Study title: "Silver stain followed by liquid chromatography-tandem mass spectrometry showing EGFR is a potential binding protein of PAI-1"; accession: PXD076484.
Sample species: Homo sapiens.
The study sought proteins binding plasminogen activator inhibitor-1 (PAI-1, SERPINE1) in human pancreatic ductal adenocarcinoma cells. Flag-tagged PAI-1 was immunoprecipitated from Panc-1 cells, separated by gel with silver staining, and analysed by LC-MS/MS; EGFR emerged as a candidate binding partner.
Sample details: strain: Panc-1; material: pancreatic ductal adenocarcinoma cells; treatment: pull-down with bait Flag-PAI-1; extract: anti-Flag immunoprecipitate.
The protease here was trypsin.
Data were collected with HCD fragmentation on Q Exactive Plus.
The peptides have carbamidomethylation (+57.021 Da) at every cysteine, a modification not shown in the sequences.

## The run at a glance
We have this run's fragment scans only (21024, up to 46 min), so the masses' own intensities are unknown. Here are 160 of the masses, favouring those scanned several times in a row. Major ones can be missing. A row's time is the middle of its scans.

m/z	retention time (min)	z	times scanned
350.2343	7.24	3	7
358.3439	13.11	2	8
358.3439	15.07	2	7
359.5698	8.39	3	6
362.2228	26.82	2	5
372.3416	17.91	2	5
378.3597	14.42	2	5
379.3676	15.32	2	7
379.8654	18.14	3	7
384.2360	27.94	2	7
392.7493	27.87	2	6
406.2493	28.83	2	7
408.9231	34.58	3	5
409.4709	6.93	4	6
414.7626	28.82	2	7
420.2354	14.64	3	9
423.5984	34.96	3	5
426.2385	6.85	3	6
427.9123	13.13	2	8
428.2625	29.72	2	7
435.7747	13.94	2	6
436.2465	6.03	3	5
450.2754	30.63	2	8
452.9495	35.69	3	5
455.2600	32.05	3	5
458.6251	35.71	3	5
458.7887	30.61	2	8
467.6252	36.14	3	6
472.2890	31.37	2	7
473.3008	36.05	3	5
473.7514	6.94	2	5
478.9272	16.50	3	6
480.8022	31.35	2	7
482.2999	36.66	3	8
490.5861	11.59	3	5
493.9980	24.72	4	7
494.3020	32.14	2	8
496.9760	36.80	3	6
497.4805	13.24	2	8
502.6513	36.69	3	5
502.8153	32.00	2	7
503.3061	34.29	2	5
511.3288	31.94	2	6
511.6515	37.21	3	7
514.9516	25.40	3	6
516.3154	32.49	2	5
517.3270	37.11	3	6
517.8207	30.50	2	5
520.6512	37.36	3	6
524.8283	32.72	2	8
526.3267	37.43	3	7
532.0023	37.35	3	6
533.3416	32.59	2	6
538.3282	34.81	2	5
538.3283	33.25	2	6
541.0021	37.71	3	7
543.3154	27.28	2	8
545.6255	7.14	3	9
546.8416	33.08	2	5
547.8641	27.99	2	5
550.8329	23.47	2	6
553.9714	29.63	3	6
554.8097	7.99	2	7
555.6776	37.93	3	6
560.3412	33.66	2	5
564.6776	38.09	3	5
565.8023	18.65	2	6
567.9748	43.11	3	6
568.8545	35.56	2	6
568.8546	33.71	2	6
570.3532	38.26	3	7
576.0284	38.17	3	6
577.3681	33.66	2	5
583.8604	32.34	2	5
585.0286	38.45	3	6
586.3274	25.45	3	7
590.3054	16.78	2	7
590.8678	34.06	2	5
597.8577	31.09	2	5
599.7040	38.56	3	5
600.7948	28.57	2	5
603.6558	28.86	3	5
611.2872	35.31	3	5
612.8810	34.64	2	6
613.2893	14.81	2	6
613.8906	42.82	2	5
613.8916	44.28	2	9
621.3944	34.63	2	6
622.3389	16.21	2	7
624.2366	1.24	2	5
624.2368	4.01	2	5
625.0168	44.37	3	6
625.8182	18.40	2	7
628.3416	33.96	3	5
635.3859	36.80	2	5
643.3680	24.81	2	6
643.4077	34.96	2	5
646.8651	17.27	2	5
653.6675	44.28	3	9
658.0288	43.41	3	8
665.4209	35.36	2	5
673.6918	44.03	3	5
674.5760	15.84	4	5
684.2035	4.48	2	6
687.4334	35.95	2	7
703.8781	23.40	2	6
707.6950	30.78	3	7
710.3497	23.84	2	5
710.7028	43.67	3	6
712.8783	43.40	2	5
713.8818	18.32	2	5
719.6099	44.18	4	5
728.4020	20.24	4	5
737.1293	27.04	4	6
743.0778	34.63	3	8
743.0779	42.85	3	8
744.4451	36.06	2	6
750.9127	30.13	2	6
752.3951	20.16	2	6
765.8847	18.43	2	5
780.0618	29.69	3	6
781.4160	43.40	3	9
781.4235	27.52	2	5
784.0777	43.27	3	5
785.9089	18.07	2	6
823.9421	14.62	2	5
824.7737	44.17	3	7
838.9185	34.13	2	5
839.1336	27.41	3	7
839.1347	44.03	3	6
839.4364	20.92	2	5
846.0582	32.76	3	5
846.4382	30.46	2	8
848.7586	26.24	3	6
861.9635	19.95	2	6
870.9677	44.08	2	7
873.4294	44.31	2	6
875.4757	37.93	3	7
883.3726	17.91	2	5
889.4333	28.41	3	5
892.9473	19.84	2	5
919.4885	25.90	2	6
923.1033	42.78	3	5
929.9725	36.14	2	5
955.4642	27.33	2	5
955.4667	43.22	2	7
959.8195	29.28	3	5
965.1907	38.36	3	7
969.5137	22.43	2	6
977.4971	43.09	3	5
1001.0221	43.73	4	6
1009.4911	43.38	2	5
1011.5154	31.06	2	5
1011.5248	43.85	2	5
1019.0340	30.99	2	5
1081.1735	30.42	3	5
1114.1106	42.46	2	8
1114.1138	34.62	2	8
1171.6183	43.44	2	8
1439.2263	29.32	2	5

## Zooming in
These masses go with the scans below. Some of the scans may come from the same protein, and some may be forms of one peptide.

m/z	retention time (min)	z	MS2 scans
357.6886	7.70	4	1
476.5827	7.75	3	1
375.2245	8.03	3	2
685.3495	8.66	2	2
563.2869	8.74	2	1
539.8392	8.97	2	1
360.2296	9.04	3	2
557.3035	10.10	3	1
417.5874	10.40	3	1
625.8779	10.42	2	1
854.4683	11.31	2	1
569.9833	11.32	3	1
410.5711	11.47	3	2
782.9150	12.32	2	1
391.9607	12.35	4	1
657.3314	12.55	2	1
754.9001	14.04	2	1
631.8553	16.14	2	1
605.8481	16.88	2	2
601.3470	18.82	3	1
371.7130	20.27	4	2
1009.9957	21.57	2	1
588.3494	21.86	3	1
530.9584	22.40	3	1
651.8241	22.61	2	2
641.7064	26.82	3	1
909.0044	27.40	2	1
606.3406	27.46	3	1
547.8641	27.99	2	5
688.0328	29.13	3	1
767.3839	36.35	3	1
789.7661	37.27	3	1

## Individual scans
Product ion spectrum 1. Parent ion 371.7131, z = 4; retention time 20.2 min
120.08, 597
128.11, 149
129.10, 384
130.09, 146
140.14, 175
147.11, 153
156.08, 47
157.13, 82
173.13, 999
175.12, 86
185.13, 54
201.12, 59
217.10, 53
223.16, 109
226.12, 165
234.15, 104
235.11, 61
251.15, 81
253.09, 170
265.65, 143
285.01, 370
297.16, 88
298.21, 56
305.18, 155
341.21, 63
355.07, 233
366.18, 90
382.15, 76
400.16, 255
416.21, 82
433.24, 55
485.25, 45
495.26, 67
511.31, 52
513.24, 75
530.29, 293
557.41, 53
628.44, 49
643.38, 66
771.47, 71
Suggested sequence: SIFDHIKLPQASK
P(correct): 99%
Matched peaks:
m/z 120.08: immonium F
m/z 129.10: y1-H2O
m/z 130.09: y1-NH3
m/z 147.11: y1
m/z 173.13: a2
m/z 201.12: b2
m/z 223.16: int HI-CO
m/z 226.12: int PQ
m/z 234.15: y2
m/z 251.15: int HI
m/z 253.09: int DH
m/z 265.65: y5++
m/z 297.16: int PQA
m/z 305.18: y3
m/z 341.21: y9+++
m/z 366.18: int DHI
m/z 400.16: int FDH
m/z 416.21: y4-NH3
m/z 433.24: y4
m/z 511.31: y9++
m/z 513.24: int IFDH
m/z 530.29: y5
m/z 643.38: y6
m/z 771.47: y7

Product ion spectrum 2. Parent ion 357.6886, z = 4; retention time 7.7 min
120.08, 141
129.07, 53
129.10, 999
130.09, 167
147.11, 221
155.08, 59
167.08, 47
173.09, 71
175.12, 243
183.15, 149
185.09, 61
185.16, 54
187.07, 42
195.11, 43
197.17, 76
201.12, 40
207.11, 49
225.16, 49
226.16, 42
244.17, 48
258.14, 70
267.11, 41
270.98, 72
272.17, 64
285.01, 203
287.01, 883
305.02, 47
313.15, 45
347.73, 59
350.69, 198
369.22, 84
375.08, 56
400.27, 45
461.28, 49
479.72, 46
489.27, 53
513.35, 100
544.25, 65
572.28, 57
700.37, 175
Suggested sequence: KLVEMEREHEK
P(correct): 90%
Matched peaks:
m/z 129.10: y1-H2O
m/z 130.09: y1-NH3
m/z 147.11: y1
m/z 207.11: y3++
m/z 225.16: b2-NH3
m/z 258.14: y2-H2O
m/z 479.72: y7++
m/z 544.25: y8++

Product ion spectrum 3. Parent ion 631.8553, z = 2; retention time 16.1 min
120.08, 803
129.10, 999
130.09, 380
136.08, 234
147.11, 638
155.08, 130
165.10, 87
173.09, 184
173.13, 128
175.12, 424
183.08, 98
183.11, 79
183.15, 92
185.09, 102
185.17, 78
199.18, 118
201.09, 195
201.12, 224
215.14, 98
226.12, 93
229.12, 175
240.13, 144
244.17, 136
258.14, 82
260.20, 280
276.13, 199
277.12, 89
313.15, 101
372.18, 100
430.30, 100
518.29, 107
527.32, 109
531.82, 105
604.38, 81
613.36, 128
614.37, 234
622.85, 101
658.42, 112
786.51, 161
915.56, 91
Suggested sequence: EAFEKEVGIIK
P(correct): 99%
Matched peaks:
m/z 120.08: immonium F
m/z 129.10: y1-H2O
m/z 130.09: y1-NH3
m/z 147.11: y1
m/z 173.09: a2
m/z 183.08: b2-H2O
m/z 201.09: b2
m/z 201.12: int EV-CO
m/z 229.12: int EV
m/z 240.13: int EK-H2O
m/z 258.14: int EK
m/z 260.20: y2
m/z 277.12: int FE
m/z 430.30: y4
m/z 531.82: y9++
m/z 622.85: p-H2O++
m/z 658.42: y6
m/z 786.51: y7
m/z 915.56: y8

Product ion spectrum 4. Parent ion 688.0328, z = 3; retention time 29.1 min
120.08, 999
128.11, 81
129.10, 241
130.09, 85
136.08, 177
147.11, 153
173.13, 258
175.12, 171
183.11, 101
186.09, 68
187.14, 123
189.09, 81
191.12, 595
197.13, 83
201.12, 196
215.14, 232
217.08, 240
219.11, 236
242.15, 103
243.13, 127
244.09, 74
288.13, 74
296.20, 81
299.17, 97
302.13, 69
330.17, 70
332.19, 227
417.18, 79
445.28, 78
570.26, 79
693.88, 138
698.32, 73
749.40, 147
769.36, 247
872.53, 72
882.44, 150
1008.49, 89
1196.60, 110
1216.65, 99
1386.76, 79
Suggested sequence: AFSEIQGLTDQADKLIGQK
P(correct): 90%
Matched peaks:
m/z 120.08: immonium F
m/z 129.10: y1-H2O
m/z 130.09: y1-NH3
m/z 147.11: y1
m/z 186.09: int QG
m/z 187.14: int LT-CO
m/z 189.09: int SE-CO
m/z 191.12: a2
m/z 197.13: int LT-H2O
m/z 215.14: int LT
m/z 217.08: int SE
m/z 219.11: b2
m/z 242.15: int IQ
m/z 243.13: int EI
m/z 244.09: int DQ
m/z 288.13: b3-H2O
m/z 299.17: int IQG
m/z 330.17: int SEI
m/z 332.19: y3
m/z 417.18: b4-H2O
m/z 445.28: y4
m/z 693.88: y13++
m/z 749.40: y14-NH3++
m/z 872.53: y8
m/z 1216.65: y11
m/z 1386.76: y13
Probably co-isolated: VTLENFYSNLIAQHEER (3+), giving y1 175.12, b2 201.12, y4 570.26, y5 698.32, y6 769.36, y7 882.44, y10 1196.60

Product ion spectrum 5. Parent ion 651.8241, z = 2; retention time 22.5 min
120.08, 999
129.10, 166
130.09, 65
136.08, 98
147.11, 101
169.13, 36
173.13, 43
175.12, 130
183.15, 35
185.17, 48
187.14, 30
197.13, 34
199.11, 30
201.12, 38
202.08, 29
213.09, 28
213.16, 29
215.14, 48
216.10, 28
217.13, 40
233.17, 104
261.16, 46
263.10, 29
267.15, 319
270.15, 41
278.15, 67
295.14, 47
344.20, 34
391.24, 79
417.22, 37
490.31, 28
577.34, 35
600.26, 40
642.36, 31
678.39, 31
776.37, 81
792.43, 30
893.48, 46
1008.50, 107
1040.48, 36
Suggested sequence: FFDTNTSVLMK
P(correct): 99%
Matched peaks:
m/z 120.08: immonium F
m/z 129.10: y1-H2O
m/z 130.09: y1-NH3
m/z 147.11: y1
m/z 185.17: int VL-CO
m/z 213.16: int VL
m/z 216.10: int TN
m/z 263.10: int FD
m/z 267.15: a2
m/z 278.15: y2
m/z 295.14: b2
m/z 391.24: y3
m/z 490.31: y4
m/z 577.34: y5
m/z 678.39: y6
m/z 792.43: y7
m/z 893.48: y8
m/z 1008.50: y9

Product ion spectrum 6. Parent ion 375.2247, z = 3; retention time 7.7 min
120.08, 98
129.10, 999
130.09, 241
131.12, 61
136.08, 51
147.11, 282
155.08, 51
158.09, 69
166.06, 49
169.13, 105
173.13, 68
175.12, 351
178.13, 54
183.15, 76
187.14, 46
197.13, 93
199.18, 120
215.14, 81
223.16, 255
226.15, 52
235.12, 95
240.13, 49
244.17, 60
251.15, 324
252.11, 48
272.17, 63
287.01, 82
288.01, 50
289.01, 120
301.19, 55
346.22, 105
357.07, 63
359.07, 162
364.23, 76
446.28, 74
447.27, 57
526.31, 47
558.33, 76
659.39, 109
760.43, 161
Suggested sequence: HLITTGRPTK
P(correct): 98%
Matched peaks:
m/z 129.10: y1-H2O
m/z 130.09: y1-NH3
m/z 147.11: y1
m/z 223.16: a2
m/z 251.15: b2
m/z 346.22: b3-H2O
m/z 364.23: b3
m/z 447.27: b4-H2O
m/z 558.33: y5
m/z 659.39: y6
m/z 760.43: y7

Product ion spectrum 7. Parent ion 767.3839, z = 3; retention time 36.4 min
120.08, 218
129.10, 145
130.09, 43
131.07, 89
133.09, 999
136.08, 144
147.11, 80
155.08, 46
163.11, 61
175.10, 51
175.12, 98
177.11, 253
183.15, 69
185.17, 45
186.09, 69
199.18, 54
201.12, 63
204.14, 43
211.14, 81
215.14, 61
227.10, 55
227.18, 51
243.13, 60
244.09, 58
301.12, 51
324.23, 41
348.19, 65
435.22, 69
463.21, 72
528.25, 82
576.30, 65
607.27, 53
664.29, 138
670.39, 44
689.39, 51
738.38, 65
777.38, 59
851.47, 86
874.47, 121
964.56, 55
Suggested sequence: PGFPEPLLILEDSDLGGDSGSGK
P(correct): 99%
Matched peaks:
m/z 120.08: immonium F
m/z 129.10: y1-H2O
m/z 130.09: y1-NH3
m/z 147.11: y1
m/z 155.08: b2
m/z 204.14: y2
m/z 324.23: int PLL
m/z 348.19: y4
m/z 435.22: y5
m/z 528.25: b5
m/z 607.27: y7
m/z 664.29: y8
m/z 738.38: b7
m/z 777.38: y9
m/z 851.47: b8
m/z 964.56: b9

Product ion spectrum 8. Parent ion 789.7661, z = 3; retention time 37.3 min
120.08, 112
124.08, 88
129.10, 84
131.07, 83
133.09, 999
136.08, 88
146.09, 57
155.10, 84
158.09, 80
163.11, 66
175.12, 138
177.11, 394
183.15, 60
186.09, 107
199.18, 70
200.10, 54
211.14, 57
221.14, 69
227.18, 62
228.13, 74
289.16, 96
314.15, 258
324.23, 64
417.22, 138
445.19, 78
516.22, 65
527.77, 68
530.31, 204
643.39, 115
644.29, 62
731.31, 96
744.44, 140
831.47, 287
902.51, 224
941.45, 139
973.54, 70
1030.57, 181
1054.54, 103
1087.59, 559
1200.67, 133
Suggested sequence: NAQMAQSPILLLGGAASTLLQNR
P(correct): 99%
Matched peaks:
m/z 158.09: a2
m/z 175.12: y1
m/z 183.15: int PI-CO
m/z 186.09: b2
m/z 199.18: int IL-CO
m/z 200.10: int AQ
m/z 211.14: int PI
m/z 227.18: int IL
m/z 228.13: int LGG
m/z 289.16: y2
m/z 314.15: b3
m/z 324.23: int PIL
m/z 417.22: y3
m/z 445.19: b4
m/z 516.22: b5
m/z 530.31: y4
m/z 643.39: y5
m/z 644.29: b6
m/z 731.31: b7
m/z 744.44: y6
m/z 831.47: y7
m/z 902.51: y8
m/z 941.45: b9
m/z 973.54: y9
m/z 1030.57: y10
m/z 1054.54: b10
m/z 1087.59: y11
m/z 1200.67: y12

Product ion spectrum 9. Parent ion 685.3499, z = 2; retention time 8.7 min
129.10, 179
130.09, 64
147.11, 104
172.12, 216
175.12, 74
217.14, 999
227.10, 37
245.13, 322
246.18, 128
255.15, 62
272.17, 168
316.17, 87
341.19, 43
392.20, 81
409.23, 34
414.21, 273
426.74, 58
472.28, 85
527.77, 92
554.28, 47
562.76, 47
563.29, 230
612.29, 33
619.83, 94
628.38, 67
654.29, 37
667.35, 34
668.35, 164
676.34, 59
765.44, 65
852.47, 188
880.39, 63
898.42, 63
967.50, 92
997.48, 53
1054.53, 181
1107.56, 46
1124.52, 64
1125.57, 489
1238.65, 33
Suggested sequence: MIASDSHRPEVK
P(correct): 99%
Matched peaks:
m/z 129.10: y1-H2O
m/z 130.09: y1-NH3
m/z 147.11: y1
m/z 217.14: a2
m/z 227.10: int PE
m/z 245.13: b2
m/z 246.18: y2
m/z 316.17: b3
m/z 426.74: y7++
m/z 527.77: y9++
m/z 554.28: y10-H2O++
m/z 562.76: b10++
m/z 563.29: y10++
m/z 619.83: y11++
m/z 628.38: y5
m/z 676.34: p-H2O++
m/z 765.44: y6
m/z 852.47: y7
m/z 898.42: b8
m/z 967.50: y8
m/z 1054.53: y9
m/z 1107.56: y10-H2O
m/z 1124.52: b10
m/z 1125.57: y10
m/z 1238.65: y11

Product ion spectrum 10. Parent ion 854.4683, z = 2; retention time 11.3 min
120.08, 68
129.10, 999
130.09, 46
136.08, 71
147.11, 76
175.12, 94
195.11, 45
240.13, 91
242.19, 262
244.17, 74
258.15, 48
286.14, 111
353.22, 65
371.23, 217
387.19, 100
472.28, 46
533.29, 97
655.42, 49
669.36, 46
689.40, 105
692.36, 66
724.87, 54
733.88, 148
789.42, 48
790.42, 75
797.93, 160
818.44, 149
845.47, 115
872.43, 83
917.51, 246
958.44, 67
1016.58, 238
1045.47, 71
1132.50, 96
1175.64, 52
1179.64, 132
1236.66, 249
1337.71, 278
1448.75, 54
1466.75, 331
Suggested sequence: LKETGYVVERPSTTK
P(correct): 99%
Matched peaks:
m/z 129.10: y1-H2O
m/z 130.09: y1-NH3
m/z 136.08: immonium Y
m/z 147.11: y1
m/z 240.13: int KE-H2O
m/z 242.19: b2
m/z 258.15: int KE
m/z 286.14: int PST
m/z 353.22: b3-H2O
m/z 371.23: b3
m/z 387.19: int PSTT
m/z 472.28: b4
m/z 533.29: y5
m/z 669.36: y12++
m/z 689.40: y6
m/z 692.36: b6
m/z 724.87: y13-H2O++
m/z 733.88: y13++
m/z 789.42: y14-NH3++
m/z 797.93: y14++
m/z 818.44: y7
m/z 845.47: p-H2O++
m/z 917.51: y8
m/z 1016.58: y9
m/z 1175.64: b10
m/z 1179.64: y10
m/z 1236.66: y11
m/z 1337.71: y12
m/z 1448.75: y13-H2O
m/z 1466.75: y13

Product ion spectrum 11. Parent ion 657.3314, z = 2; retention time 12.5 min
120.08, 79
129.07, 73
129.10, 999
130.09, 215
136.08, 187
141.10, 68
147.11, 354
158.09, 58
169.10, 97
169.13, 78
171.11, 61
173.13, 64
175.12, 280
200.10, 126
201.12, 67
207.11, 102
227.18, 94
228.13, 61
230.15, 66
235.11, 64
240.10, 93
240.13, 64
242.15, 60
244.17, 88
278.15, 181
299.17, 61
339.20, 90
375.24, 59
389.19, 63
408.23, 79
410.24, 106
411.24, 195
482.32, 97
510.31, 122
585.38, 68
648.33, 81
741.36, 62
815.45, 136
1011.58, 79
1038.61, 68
Suggested sequence: EQAHNLTIEMK
P(correct): 60%
Competing matches: something unlisted (confidence 40%)
Matched peaks:
m/z 129.10: y1-H2O
m/z 130.09: y1-NH3
m/z 147.11: y1
m/z 240.10: b2-H2O
m/z 278.15: y2
m/z 389.19: y3-H2O
m/z 648.33: p-H2O++

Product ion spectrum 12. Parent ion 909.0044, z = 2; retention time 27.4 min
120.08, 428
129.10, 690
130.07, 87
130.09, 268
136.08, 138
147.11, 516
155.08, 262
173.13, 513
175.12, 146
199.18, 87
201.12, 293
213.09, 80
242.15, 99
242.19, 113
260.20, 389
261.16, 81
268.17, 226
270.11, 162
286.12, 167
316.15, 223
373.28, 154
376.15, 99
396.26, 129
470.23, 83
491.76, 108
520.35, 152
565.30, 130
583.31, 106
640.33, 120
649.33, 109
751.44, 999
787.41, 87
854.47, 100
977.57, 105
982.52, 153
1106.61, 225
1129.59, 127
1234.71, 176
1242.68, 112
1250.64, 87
Suggested sequence: SIDPGLKEDTLQFLIK
P(correct): 99%
Matched peaks:
m/z 120.08: immonium F
m/z 129.10: y1-H2O
m/z 130.09: y1-NH3
m/z 147.11: y1
m/z 155.08: int PG
m/z 173.13: a2
m/z 201.12: b2
m/z 213.09: int DP
m/z 242.15: int LQ
m/z 242.19: y2-H2O
m/z 260.20: y2
m/z 261.16: int FL
m/z 268.17: int PGL
m/z 270.11: int DPG
m/z 316.15: b3
m/z 373.28: y3
m/z 396.26: int PGLK
m/z 470.23: b5
m/z 520.35: y4
m/z 565.30: b6-H2O
m/z 583.31: b6
m/z 640.33: b12-H2O++
m/z 649.33: b12++
m/z 751.44: y13++
m/z 977.57: y8
m/z 1106.61: y9
m/z 1234.71: y10

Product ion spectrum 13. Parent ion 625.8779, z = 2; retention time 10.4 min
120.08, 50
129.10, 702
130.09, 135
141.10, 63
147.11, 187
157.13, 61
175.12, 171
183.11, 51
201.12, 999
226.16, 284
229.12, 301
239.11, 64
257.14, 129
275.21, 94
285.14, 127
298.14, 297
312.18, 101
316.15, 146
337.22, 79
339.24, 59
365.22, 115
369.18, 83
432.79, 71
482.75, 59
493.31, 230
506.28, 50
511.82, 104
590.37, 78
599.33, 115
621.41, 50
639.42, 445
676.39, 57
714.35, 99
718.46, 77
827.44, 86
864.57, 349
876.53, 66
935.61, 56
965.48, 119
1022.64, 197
Suggested sequence: DISAPKPGPLKK
P(correct): 99%
Matched peaks:
m/z 129.10: y1-H2O
m/z 130.09: y1-NH3
m/z 147.11: y1
m/z 201.12: a2
m/z 226.16: int PK
m/z 229.12: b2
m/z 275.21: y2
m/z 298.14: b3-H2O
m/z 316.15: b3
m/z 339.24: int PLK
m/z 365.22: int PGPL
m/z 369.18: b4-H2O
m/z 432.79: y8++
m/z 493.31: int PGPLK
m/z 511.82: y10++
m/z 590.37: int PKPGPL
m/z 639.42: y6
m/z 864.57: y8
m/z 935.61: y9
m/z 1022.64: y10

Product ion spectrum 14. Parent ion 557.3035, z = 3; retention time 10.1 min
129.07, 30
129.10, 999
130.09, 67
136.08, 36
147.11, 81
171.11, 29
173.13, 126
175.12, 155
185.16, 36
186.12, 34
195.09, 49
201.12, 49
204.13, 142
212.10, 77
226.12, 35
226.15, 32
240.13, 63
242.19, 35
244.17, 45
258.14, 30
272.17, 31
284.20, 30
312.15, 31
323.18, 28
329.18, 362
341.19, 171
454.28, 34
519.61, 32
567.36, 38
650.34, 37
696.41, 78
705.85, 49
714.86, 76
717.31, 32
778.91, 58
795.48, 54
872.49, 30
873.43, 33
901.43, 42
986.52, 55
Suggested sequence: IKECSEKVELIHGK
P(correct): 99%
Matched peaks:
m/z 129.10: y1-H2O
m/z 130.09: y1-NH3
m/z 147.11: y1
m/z 186.12: y2-H2O
m/z 204.13: y2
m/z 242.19: b2
m/z 323.18: y3-H2O
m/z 341.19: y3
m/z 454.28: y4
m/z 519.61: y13+++
m/z 567.36: y5
m/z 650.34: y11++
m/z 696.41: y6
m/z 705.85: y12-H2O++
m/z 714.86: y12++
m/z 778.91: y13++
m/z 795.48: y7

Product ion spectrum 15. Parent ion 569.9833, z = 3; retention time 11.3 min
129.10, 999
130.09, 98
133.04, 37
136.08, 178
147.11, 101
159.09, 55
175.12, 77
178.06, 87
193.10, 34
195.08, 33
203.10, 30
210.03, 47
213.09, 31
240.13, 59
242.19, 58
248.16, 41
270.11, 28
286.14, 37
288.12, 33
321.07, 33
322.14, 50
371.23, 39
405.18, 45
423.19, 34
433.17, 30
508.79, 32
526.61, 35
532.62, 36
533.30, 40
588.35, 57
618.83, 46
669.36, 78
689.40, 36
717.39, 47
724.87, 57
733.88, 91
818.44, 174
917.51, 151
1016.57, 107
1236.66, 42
Same neutral mass as scan 10, in a different charge state and at about the same time. Recurring here: that scan's y5, y6, y7, y8, y9, y11, y12++ and y13++.
Suggested sequence: LKETGYVVERPSTTK
P(correct): 99%
Matched peaks:
m/z 129.10: y1-H2O
m/z 130.09: y1-NH3
m/z 136.08: immonium Y
m/z 147.11: y1
m/z 203.10: int TT
m/z 242.19: b2
m/z 248.16: y2
m/z 270.11: int ETG-H2O
m/z 286.14: int PST
m/z 288.12: int ETG
m/z 322.14: int TGY
m/z 371.23: b3
m/z 508.79: y9++
m/z 533.30: y5
m/z 618.83: y11++
m/z 669.36: y12++
m/z 689.40: y6
m/z 724.87: y13-H2O++
m/z 733.88: y13++
m/z 818.44: y7
m/z 917.51: y8
m/z 1016.57: y9
m/z 1236.66: y11

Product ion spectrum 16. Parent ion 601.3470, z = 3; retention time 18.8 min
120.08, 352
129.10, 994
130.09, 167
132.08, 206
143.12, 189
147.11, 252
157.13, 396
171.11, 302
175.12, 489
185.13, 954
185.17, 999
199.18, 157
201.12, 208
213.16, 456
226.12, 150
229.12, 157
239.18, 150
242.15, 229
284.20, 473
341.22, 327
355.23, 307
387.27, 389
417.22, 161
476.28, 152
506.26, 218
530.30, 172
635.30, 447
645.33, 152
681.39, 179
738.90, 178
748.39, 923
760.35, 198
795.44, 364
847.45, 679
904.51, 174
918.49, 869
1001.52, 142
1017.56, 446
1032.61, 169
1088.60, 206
Suggested sequence: IVIDSEIKDSLLSNKK
P(correct): 90%
Matched peaks:
m/z 129.10: y1-H2O
m/z 130.09: y1-NH3
m/z 147.11: y1
m/z 185.17: a2
m/z 213.16: b2
m/z 476.28: y4
m/z 681.39: y12++
m/z 738.90: y13++
m/z 795.44: y14++
m/z 904.51: y8
m/z 1032.61: y9

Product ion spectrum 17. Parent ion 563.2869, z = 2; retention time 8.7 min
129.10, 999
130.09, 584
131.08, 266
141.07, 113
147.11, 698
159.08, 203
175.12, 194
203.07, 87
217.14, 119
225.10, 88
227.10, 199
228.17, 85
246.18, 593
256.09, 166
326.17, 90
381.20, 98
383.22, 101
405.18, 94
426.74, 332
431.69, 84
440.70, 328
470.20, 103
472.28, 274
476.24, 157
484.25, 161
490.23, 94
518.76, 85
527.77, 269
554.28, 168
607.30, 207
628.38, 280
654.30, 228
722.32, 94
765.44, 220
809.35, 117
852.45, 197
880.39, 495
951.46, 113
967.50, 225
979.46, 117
Compared with scan 9, the neutral mass is about 244.13 Da lighter. Shared peaks include scan 9's y1, y2, y5, y6, y7++, y8 and y9++. Shifted by that mass, divided by the ion's charge: scan 9's b8 to 654.30 (b6 here), b10 to 880.39 (b8 here), b10++ to 440.70 (b8++ here).
Suggested sequence: ASDSHRPEVK
P(correct): 99%
Matched peaks:
m/z 129.10: y1-H2O
m/z 130.09: y1-NH3
m/z 131.08: a2
m/z 141.07: b2-H2O
m/z 147.11: y1
m/z 159.08: b2
m/z 203.07: int SD
m/z 225.10: int SH
m/z 227.10: int PE
m/z 228.17: y2-H2O
m/z 246.18: y2
m/z 256.09: b3-H2O
m/z 326.17: int PEV
m/z 381.20: int SHR
m/z 383.22: y6++
m/z 426.74: y7++
m/z 431.69: b8-H2O++
m/z 440.70: b8++
m/z 472.28: y4
m/z 484.25: y8++
m/z 490.23: b9++
m/z 518.76: y9-H2O++
m/z 527.77: y9++
m/z 554.28: p-H2O++
m/z 628.38: y5
m/z 654.30: b6
m/z 765.44: y6
m/z 880.39: b8
m/z 951.46: a9
m/z 967.50: y8
m/z 979.46: b9

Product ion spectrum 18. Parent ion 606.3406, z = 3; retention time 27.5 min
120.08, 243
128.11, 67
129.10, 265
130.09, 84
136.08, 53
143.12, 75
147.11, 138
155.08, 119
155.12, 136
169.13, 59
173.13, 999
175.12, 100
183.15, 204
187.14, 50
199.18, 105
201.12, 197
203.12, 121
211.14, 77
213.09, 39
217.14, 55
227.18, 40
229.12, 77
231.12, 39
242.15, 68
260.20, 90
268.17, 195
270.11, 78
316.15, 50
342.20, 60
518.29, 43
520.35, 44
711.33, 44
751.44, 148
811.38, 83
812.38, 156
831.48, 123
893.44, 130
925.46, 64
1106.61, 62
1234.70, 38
The same neutral mass as scan 12, in a different charge state and at about the same time. Recurring here: scan 12's b2, b3, y1, y2, y4, y9, y10 and y13++.
Suggested sequence: SIDPGLKEDTLQFLIK
P(correct): 99%
Matched peaks:
m/z 120.08: immonium F
m/z 129.10: y1-H2O
m/z 130.09: y1-NH3
m/z 147.11: y1
m/z 155.08: int PG
m/z 173.13: a2
m/z 187.14: y3++
m/z 199.18: int LI-CO
m/z 201.12: b2
m/z 213.09: int DP
m/z 227.18: int LI
m/z 229.12: int ID
m/z 242.15: int LQ
m/z 260.20: y2
m/z 268.17: int PGL
m/z 270.11: int DPG
m/z 316.15: b3
m/z 520.35: y4
m/z 751.44: y13++
m/z 1106.61: y9
m/z 1234.70: y10

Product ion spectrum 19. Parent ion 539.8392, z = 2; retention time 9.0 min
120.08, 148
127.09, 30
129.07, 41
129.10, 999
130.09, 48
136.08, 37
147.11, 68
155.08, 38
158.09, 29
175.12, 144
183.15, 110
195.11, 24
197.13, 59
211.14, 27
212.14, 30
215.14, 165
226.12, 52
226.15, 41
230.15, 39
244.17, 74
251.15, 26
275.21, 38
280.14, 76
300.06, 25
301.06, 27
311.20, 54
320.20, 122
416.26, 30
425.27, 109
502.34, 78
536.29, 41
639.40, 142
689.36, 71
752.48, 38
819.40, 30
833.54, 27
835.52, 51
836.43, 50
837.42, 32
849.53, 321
Suggested sequence: TKPIHTIIR
P(correct): 98%
Matched peaks:
m/z 158.09: y1-NH3
m/z 175.12: y1
m/z 212.14: b2-H2O
m/z 230.15: b2
m/z 311.20: y5-H2O++
m/z 320.20: y5++
m/z 416.26: y7-H2O++
m/z 425.27: y7++
m/z 502.34: y4
m/z 639.40: y5
m/z 752.48: y6
m/z 849.53: y7

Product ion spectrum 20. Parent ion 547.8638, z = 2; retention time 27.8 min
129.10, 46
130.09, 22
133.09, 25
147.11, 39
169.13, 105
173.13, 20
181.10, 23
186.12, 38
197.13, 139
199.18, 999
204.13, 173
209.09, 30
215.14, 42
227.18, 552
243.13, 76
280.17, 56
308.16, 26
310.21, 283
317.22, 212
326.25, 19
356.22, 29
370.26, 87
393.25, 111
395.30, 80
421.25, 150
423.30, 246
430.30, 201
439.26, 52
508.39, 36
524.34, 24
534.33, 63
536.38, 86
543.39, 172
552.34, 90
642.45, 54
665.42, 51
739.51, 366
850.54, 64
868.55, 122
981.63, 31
Suggested sequence: LLEPVLLLGK
P(correct): 99%
Matched peaks:
m/z 129.10: y1-H2O
m/z 130.09: y1-NH3
m/z 147.11: y1
m/z 169.13: int PV-CO
m/z 186.12: y2-H2O
m/z 197.13: int PV
m/z 199.18: a2
m/z 204.13: y2
m/z 215.14: int LE-CO
m/z 227.18: b2
m/z 243.13: int LE
m/z 310.21: int PVL
m/z 317.22: y3
m/z 326.25: int VLL
m/z 356.22: b3
m/z 370.26: y7++
m/z 423.30: int PVLL
m/z 430.30: y4
m/z 439.26: int LEPV
m/z 524.34: a5
m/z 534.33: b5-H2O
m/z 536.38: int PVLLL
m/z 543.39: y5
m/z 552.34: b5
m/z 642.45: y6
m/z 665.42: b6
m/z 739.51: y7
m/z 850.54: y8-H2O
m/z 868.55: y8
m/z 981.63: y9

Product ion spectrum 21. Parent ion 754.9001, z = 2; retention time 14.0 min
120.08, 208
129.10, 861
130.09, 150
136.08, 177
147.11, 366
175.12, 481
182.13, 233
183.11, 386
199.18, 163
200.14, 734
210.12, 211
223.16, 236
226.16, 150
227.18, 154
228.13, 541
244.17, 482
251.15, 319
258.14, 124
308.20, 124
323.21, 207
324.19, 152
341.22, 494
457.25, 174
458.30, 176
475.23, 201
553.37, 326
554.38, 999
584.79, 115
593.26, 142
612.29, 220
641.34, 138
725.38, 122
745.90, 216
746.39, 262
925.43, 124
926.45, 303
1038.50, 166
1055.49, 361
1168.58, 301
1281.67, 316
Suggested sequence: QVLLENSLHCAPK
P(correct): 99%
Matched peaks:
m/z 129.10: y1-H2O
m/z 130.09: y1-NH3
m/z 147.11: y1
m/z 199.18: int LL-CO
m/z 200.14: a2
m/z 210.12: b2-H2O
m/z 223.16: int LH-CO
m/z 226.16: y2-H2O
m/z 227.18: int LL
m/z 228.13: b2
m/z 244.17: y2
m/z 251.15: int LH
m/z 323.21: b3-H2O
m/z 324.19: b3-NH3
m/z 341.22: b3
m/z 475.23: y4
m/z 584.79: y10++
m/z 612.29: y5
m/z 725.38: y6
m/z 745.90: p-H2O++
m/z 746.39: p-NH3++
m/z 926.45: y8
m/z 1055.49: y9
m/z 1168.58: y10
m/z 1281.67: y11

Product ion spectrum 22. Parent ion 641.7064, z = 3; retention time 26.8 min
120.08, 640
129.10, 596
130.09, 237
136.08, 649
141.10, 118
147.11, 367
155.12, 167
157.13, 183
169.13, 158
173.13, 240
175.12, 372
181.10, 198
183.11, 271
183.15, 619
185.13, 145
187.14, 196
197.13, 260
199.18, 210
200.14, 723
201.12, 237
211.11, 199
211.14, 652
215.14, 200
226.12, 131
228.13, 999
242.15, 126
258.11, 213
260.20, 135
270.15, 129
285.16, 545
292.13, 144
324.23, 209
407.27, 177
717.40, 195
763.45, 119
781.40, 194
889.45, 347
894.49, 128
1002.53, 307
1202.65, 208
Suggested sequence: NLGIPIITVLGDSKNNVR
P(correct): 90%
Matched peaks:
m/z 175.12: y1
m/z 200.14: a2
m/z 211.11: b2-NH3
m/z 228.13: b2
m/z 285.16: b3
m/z 324.23: int IPI
m/z 717.40: y6
m/z 763.45: y14++
m/z 889.45: y8
m/z 1002.53: y9
m/z 1202.65: y11

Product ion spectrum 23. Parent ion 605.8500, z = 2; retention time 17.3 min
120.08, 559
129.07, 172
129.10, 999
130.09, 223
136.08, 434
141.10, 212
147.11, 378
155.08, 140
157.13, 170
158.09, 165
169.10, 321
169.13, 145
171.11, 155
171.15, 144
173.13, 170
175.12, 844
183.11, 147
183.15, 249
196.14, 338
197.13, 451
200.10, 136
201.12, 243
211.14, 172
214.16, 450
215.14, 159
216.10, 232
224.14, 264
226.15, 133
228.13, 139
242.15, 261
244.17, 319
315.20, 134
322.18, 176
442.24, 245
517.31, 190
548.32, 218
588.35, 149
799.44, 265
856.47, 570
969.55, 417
Suggested sequence: QLLGPNAAALSR
P(correct): 99%
Matched peaks:
m/z 158.09: y1-NH3
m/z 175.12: y1
m/z 214.16: a2
m/z 224.14: b2-H2O
m/z 242.15: b2
m/z 517.31: y5
m/z 799.44: y8
m/z 856.47: y9
m/z 969.55: y10

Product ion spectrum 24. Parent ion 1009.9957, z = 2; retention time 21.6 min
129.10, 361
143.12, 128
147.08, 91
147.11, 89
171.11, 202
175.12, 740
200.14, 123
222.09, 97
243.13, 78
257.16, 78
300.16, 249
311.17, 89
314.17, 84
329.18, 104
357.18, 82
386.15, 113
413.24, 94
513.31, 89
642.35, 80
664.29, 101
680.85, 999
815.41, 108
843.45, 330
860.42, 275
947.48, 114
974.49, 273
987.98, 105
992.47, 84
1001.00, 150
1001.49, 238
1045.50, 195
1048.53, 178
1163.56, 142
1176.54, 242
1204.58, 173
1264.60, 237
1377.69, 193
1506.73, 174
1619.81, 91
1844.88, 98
Suggested sequence: AVELMDRTEMPCQALVR
P(correct): 99%
Matched peaks:
m/z 143.12: a2
m/z 171.11: b2
m/z 175.12: y1
m/z 243.13: int EL
m/z 257.16: y2-NH3
m/z 300.16: b3
m/z 386.15: int PCQ
m/z 413.24: b4
m/z 680.85: y11++
m/z 815.41: b7
m/z 843.45: y7
m/z 860.42: y14++
m/z 974.49: y8
m/z 1001.00: p-H2O++
m/z 1001.49: p-NH3++
m/z 1045.50: b9
m/z 1176.54: b10
m/z 1204.58: y10
m/z 1844.88: b16
Probably co-isolated: AKEALELTDTGLLSGSEER (2+), giving b2 200.14, b3 329.18, b5 513.31, b6 642.35, y6 664.29, y9 947.48, y10 1048.53, y11 1163.56, y12 1264.60, y13 1377.69, y14 1506.73, y15 1619.81

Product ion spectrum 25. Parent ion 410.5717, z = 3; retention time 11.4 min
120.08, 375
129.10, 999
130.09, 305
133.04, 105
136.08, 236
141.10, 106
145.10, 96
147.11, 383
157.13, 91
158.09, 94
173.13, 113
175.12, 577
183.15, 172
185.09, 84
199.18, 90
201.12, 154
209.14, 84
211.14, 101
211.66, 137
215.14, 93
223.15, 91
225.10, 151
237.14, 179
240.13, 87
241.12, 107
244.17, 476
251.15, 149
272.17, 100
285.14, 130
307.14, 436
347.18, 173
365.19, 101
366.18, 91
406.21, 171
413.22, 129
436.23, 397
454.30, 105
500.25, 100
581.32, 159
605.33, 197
Suggested sequence: HVQAPAATPLPK
P(correct): 99%
Matched peaks:
m/z 129.10: y1-H2O
m/z 130.09: y1-NH3
m/z 147.11: y1
m/z 209.14: a2
m/z 237.14: b2
m/z 240.13: int APA
m/z 244.17: y2
m/z 347.18: b3-H2O
m/z 365.19: b3
m/z 436.23: b4
m/z 454.30: y4

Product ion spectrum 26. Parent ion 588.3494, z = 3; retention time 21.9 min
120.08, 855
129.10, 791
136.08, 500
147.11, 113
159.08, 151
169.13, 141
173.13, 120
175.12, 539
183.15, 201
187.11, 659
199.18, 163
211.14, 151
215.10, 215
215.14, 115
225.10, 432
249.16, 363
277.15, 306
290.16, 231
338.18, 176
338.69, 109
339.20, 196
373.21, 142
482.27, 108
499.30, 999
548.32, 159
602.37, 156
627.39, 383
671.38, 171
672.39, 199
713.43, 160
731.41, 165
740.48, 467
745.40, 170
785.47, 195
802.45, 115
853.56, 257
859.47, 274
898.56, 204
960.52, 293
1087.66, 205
Suggested sequence: HSLPLQSFLLKPVQR
P(correct): 99%
Matched peaks:
m/z 120.08: immonium F
m/z 175.12: y1
m/z 183.15: int LP-CO
m/z 211.14: int LP
m/z 225.10: b2
m/z 338.18: b3
m/z 338.69: b6++
m/z 339.20: int PLQ
m/z 373.21: b7-H2O++
m/z 482.27: y4-NH3
m/z 499.30: y4
m/z 548.32: b5
m/z 627.39: y5
m/z 713.43: y12++
m/z 740.48: y6
m/z 745.40: b7-H2O
m/z 853.56: y7
m/z 1087.66: y9

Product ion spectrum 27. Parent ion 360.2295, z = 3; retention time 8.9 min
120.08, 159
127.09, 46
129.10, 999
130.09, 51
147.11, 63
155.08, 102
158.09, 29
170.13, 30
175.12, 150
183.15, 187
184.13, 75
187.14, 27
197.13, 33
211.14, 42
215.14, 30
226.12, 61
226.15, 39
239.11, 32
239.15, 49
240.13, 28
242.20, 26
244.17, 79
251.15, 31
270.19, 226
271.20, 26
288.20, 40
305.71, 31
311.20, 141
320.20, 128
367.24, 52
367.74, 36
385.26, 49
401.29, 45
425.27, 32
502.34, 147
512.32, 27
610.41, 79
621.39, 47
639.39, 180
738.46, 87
The same neutral mass as scan 19, in a different charge state and at about the same time. Shared peaks include that scan's y1, y4, y5, y5++ and y7++.
Suggested sequence: TKPIHTIIR
P(correct): 99%
Matched peaks:
m/z 158.09: y1-NH3
m/z 175.12: y1
m/z 270.19: y2-H2O
m/z 288.20: y2
m/z 311.20: y5-H2O++
m/z 320.20: y5++
m/z 367.74: y6-H2O++
m/z 401.29: y3
m/z 425.27: y7++
m/z 502.34: y4
m/z 621.39: y5-H2O
m/z 639.39: y5

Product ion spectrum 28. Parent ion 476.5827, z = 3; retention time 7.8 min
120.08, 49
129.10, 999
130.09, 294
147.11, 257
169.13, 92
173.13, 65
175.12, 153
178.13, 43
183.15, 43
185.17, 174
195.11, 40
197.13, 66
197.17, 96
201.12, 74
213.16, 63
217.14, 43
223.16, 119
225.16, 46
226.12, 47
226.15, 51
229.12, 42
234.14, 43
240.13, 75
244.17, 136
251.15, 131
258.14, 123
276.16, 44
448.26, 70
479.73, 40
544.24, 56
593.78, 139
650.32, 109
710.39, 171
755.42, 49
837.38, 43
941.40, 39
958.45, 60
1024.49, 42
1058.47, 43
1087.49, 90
Same neutral mass as scan 2, in a different charge state and at about the same time. Shared peaks include scan 2's y1, y7++ and y8++.
Suggested sequence: KLVEMEREHEK
P(correct): 99%
Matched peaks:
m/z 129.10: y1-H2O
m/z 130.09: y1-NH3
m/z 147.11: y1
m/z 225.16: b2-NH3
m/z 258.14: y2-H2O
m/z 276.16: y2
m/z 479.73: y7++
m/z 544.24: y8++
m/z 593.78: y9++
m/z 650.32: y10++
m/z 958.45: y7
m/z 1087.49: y8

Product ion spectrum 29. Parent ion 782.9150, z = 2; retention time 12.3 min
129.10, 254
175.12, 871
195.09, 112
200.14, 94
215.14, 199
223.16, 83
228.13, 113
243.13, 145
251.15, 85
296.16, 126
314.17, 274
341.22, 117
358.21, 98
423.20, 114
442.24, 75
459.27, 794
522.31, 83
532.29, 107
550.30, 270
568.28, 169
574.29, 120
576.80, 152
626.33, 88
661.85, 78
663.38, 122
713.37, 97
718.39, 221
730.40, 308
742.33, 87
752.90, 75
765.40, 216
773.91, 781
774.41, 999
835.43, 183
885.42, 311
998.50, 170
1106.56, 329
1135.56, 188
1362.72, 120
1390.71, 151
Suggested sequence: EIAVHIGDRDNAVR
P(correct): 99%
Matched peaks:
m/z 175.12: y1
m/z 215.14: a2
m/z 223.16: int HI-CO
m/z 243.13: b2
m/z 251.15: int HI
m/z 296.16: b3-H2O
m/z 314.17: b3
m/z 423.20: int HIGD
m/z 442.24: y4-NH3
m/z 459.27: y4
m/z 532.29: b5-H2O
m/z 550.30: b5
m/z 568.28: y10-NH3++
m/z 574.29: y5
m/z 576.80: y10++
m/z 626.33: y11++
m/z 661.85: y12++
m/z 663.38: b6
m/z 713.37: y6-NH3
m/z 718.39: y13++
m/z 730.40: y6
m/z 773.91: p-H2O++
m/z 774.41: p-NH3++
m/z 835.43: b8
m/z 885.42: y8-NH3
m/z 998.50: y9-NH3
m/z 1106.56: b10
m/z 1135.56: y10-NH3
m/z 1362.72: a13
m/z 1390.71: b13

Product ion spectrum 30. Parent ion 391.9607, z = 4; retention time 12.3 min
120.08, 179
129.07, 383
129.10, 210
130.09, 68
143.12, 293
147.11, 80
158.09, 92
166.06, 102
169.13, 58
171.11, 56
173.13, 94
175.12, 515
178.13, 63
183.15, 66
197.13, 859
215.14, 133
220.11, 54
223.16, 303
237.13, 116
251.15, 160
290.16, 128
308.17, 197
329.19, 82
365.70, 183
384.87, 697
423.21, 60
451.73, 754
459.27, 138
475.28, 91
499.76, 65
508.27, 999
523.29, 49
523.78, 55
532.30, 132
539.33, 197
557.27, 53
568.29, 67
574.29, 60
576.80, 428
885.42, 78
Same neutral mass as scan 29, in a different charge state and at about the same time. Shared peaks include scan 29's y1, y4, y5 and y10++.
Suggested sequence: EIAVHIGDRDNAVR
P(correct): 99%
Matched peaks:
m/z 143.12: int AV-CO
m/z 158.09: y1-NH3
m/z 171.11: int AV
m/z 175.12: y1
m/z 215.14: a2
m/z 223.16: int HI-CO
m/z 237.13: int VH
m/z 251.15: int HI
m/z 308.17: int AVH
m/z 365.70: y6++
m/z 384.87: y10+++
m/z 451.73: y8++
m/z 459.27: y4
m/z 499.76: y9-NH3++
m/z 508.27: y9++
m/z 557.27: y5-NH3
m/z 568.29: y10-NH3++
m/z 574.29: y5
m/z 576.80: y10++
m/z 885.42: y8-NH3

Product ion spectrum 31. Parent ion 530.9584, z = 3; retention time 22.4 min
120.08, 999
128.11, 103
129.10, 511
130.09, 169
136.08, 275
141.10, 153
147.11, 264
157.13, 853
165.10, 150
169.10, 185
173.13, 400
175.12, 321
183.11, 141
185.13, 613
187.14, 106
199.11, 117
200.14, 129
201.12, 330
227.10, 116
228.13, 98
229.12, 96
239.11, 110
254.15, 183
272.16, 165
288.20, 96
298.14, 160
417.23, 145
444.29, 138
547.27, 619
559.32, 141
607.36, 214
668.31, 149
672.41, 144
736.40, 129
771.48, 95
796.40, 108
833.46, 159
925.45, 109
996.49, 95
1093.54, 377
Suggested sequence: LALSIPAEKFENMK
P(correct): 98%
Matched peaks:
m/z 120.08: immonium F
m/z 129.10: y1-H2O
m/z 130.09: y1-NH3
m/z 141.10: int PA-CO
m/z 147.11: y1
m/z 157.13: a2
m/z 169.10: int PA
m/z 173.13: int LS-CO
m/z 183.11: int LS-H2O
m/z 185.13: b2
m/z 201.12: int LS
m/z 254.15: int ALS-H2O
m/z 272.16: int ALS
m/z 298.14: int PAE
m/z 547.27: y9++
m/z 668.31: y5
m/z 796.40: y6
m/z 925.45: y7
m/z 996.49: y8
m/z 1093.54: y9

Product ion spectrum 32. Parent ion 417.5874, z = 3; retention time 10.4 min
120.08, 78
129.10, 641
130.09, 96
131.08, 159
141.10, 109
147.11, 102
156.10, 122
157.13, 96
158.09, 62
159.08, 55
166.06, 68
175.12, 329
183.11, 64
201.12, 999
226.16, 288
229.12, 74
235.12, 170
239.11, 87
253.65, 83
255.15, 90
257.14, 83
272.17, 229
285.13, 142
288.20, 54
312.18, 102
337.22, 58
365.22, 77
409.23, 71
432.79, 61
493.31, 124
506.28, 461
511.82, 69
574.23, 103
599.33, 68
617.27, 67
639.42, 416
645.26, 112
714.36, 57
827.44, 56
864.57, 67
Same neutral mass as scan 13, in a different charge state and at about the same time. Recurring here: scan 13's b2, y1, y6, y8, y8++ and y10++.
Suggested sequence: DISAPKPGPLKK
P(correct): 90%
Matched peaks:
m/z 129.10: y1-H2O
m/z 130.09: y1-NH3
m/z 147.11: y1
m/z 201.12: a2
m/z 229.12: b2
m/z 365.22: int PGPL
m/z 432.79: y8++
m/z 493.31: int PGPLK
m/z 511.82: y10++
m/z 639.42: y6
m/z 864.57: y8
Probably co-isolated: HFSSDAVPHPR (3+), giving y1 175.12, y2 272.17, b2 285.13, y3 409.23, y4 506.28, b5 574.23, b6 645.26

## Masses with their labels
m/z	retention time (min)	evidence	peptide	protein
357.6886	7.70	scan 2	KLVEMEREHEK	UACA
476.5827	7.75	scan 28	KLVEMEREHEK	UACA
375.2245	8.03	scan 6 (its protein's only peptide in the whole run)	HLITTGRPTK	BRCA2 (rests on one peptide)
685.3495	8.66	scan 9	MIASDSHRPEVK	BCLAF1
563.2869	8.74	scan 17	ASDSHRPEVK	BCLAF1
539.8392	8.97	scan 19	TKPIHTIIR	MGA
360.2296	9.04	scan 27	TKPIHTIIR	MGA
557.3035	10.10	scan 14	IKECSEKVELIHGK	CKAP5
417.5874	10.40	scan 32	DISAPKPGPLKK	CKAP5
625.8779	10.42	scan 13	DISAPKPGPLKK	CKAP5
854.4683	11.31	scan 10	LKETGYVVERPSTTK	BCLAF1
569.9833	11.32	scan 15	LKETGYVVERPSTTK	BCLAF1
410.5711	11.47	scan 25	HVQAPAATPLPK	PLEKHG2
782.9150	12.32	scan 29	EIAVHIGDRDNAVR	CKAP5
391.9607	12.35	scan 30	EIAVHIGDRDNAVR	CKAP5
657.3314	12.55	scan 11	EQAHNLTIEMK (uncertain)	UACA, if the peptide is right
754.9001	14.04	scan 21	QVLLENSLHCAPK	PLEKHG2
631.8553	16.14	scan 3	EAFEKEVGIIK	UACA
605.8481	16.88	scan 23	QLLGPNAAALSR	PLEKHG2
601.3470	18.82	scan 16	IVIDSEIKDSLLSNKK	MGA
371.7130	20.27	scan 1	SIFDHIKLPQASK	BCLAF1
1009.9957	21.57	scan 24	AVELMDRTEMPCQALVR	CKAP5
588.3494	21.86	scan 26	HSLPLQSFLLKPVQR	PLEKHG2
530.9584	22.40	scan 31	LALSIPAEKFENMK	UACA
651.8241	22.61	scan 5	FFDTNTSVLMK	CKAP5
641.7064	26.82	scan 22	NLGIPIITVLGDSKNNVR	CKAP5
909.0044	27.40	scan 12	SIDPGLKEDTLQFLIK	NCAPD2
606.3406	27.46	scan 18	SIDPGLKEDTLQFLIK	NCAPD2
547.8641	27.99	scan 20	LLEPVLLLGK	RPS16
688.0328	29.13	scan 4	AFSEIQGLTDQADKLIGQK	MGA
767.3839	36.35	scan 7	PGFPEPLLILEDSDLGGDSGSGK	PLEKHG2
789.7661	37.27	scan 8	NAQMAQSPILLLGGAASTLLQNR	ILVBL

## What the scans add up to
- Scans 1, 9, 10, 15 and 17: 4 peptides of Bcl-2-associated transcription factor 1 (BCLAF1, Q9NYF8). These scans cover residues 461-475, 537-548 and 587-599 of its 920 residues.
- Scans 2, 3, 28 and 31: 3 peptides of Uveal autoantigen with coiled-coil domains and ankyrin repeats (UACA, Q9BZF9). These scans cover residues 623-636, 649-659 and 1174-1184 of its 1416 residues. Scan 11 may belong here too.
- Scans 4, 16, 19 and 27: 3 peptides of MAX gene-associated protein (MGA, Q8IWI9). These scans cover residues 1033-1041, 2467-2485 and 2928-2943 of its 3065 residues.
- Scans 5, 13, 14, 22, 24, 29, 30 and 32: 6 peptides of Cytoskeleton-associated protein 5 (CKAP5, Q14008). These scans cover residues 490-503, 534-545, 626-642, 941-958, 1253-1263 and 1370-1383 of its 2032 residues.
- Scans 7, 21, 23, 25 and 26: 5 peptides of Pleckstrin homology domain-containing family G member 2 (PLEKHG2, Q9H7P9). These scans cover residues 225-239, 424-436, 782-804, 946-957 and 1268-1279 of its 1386 residues.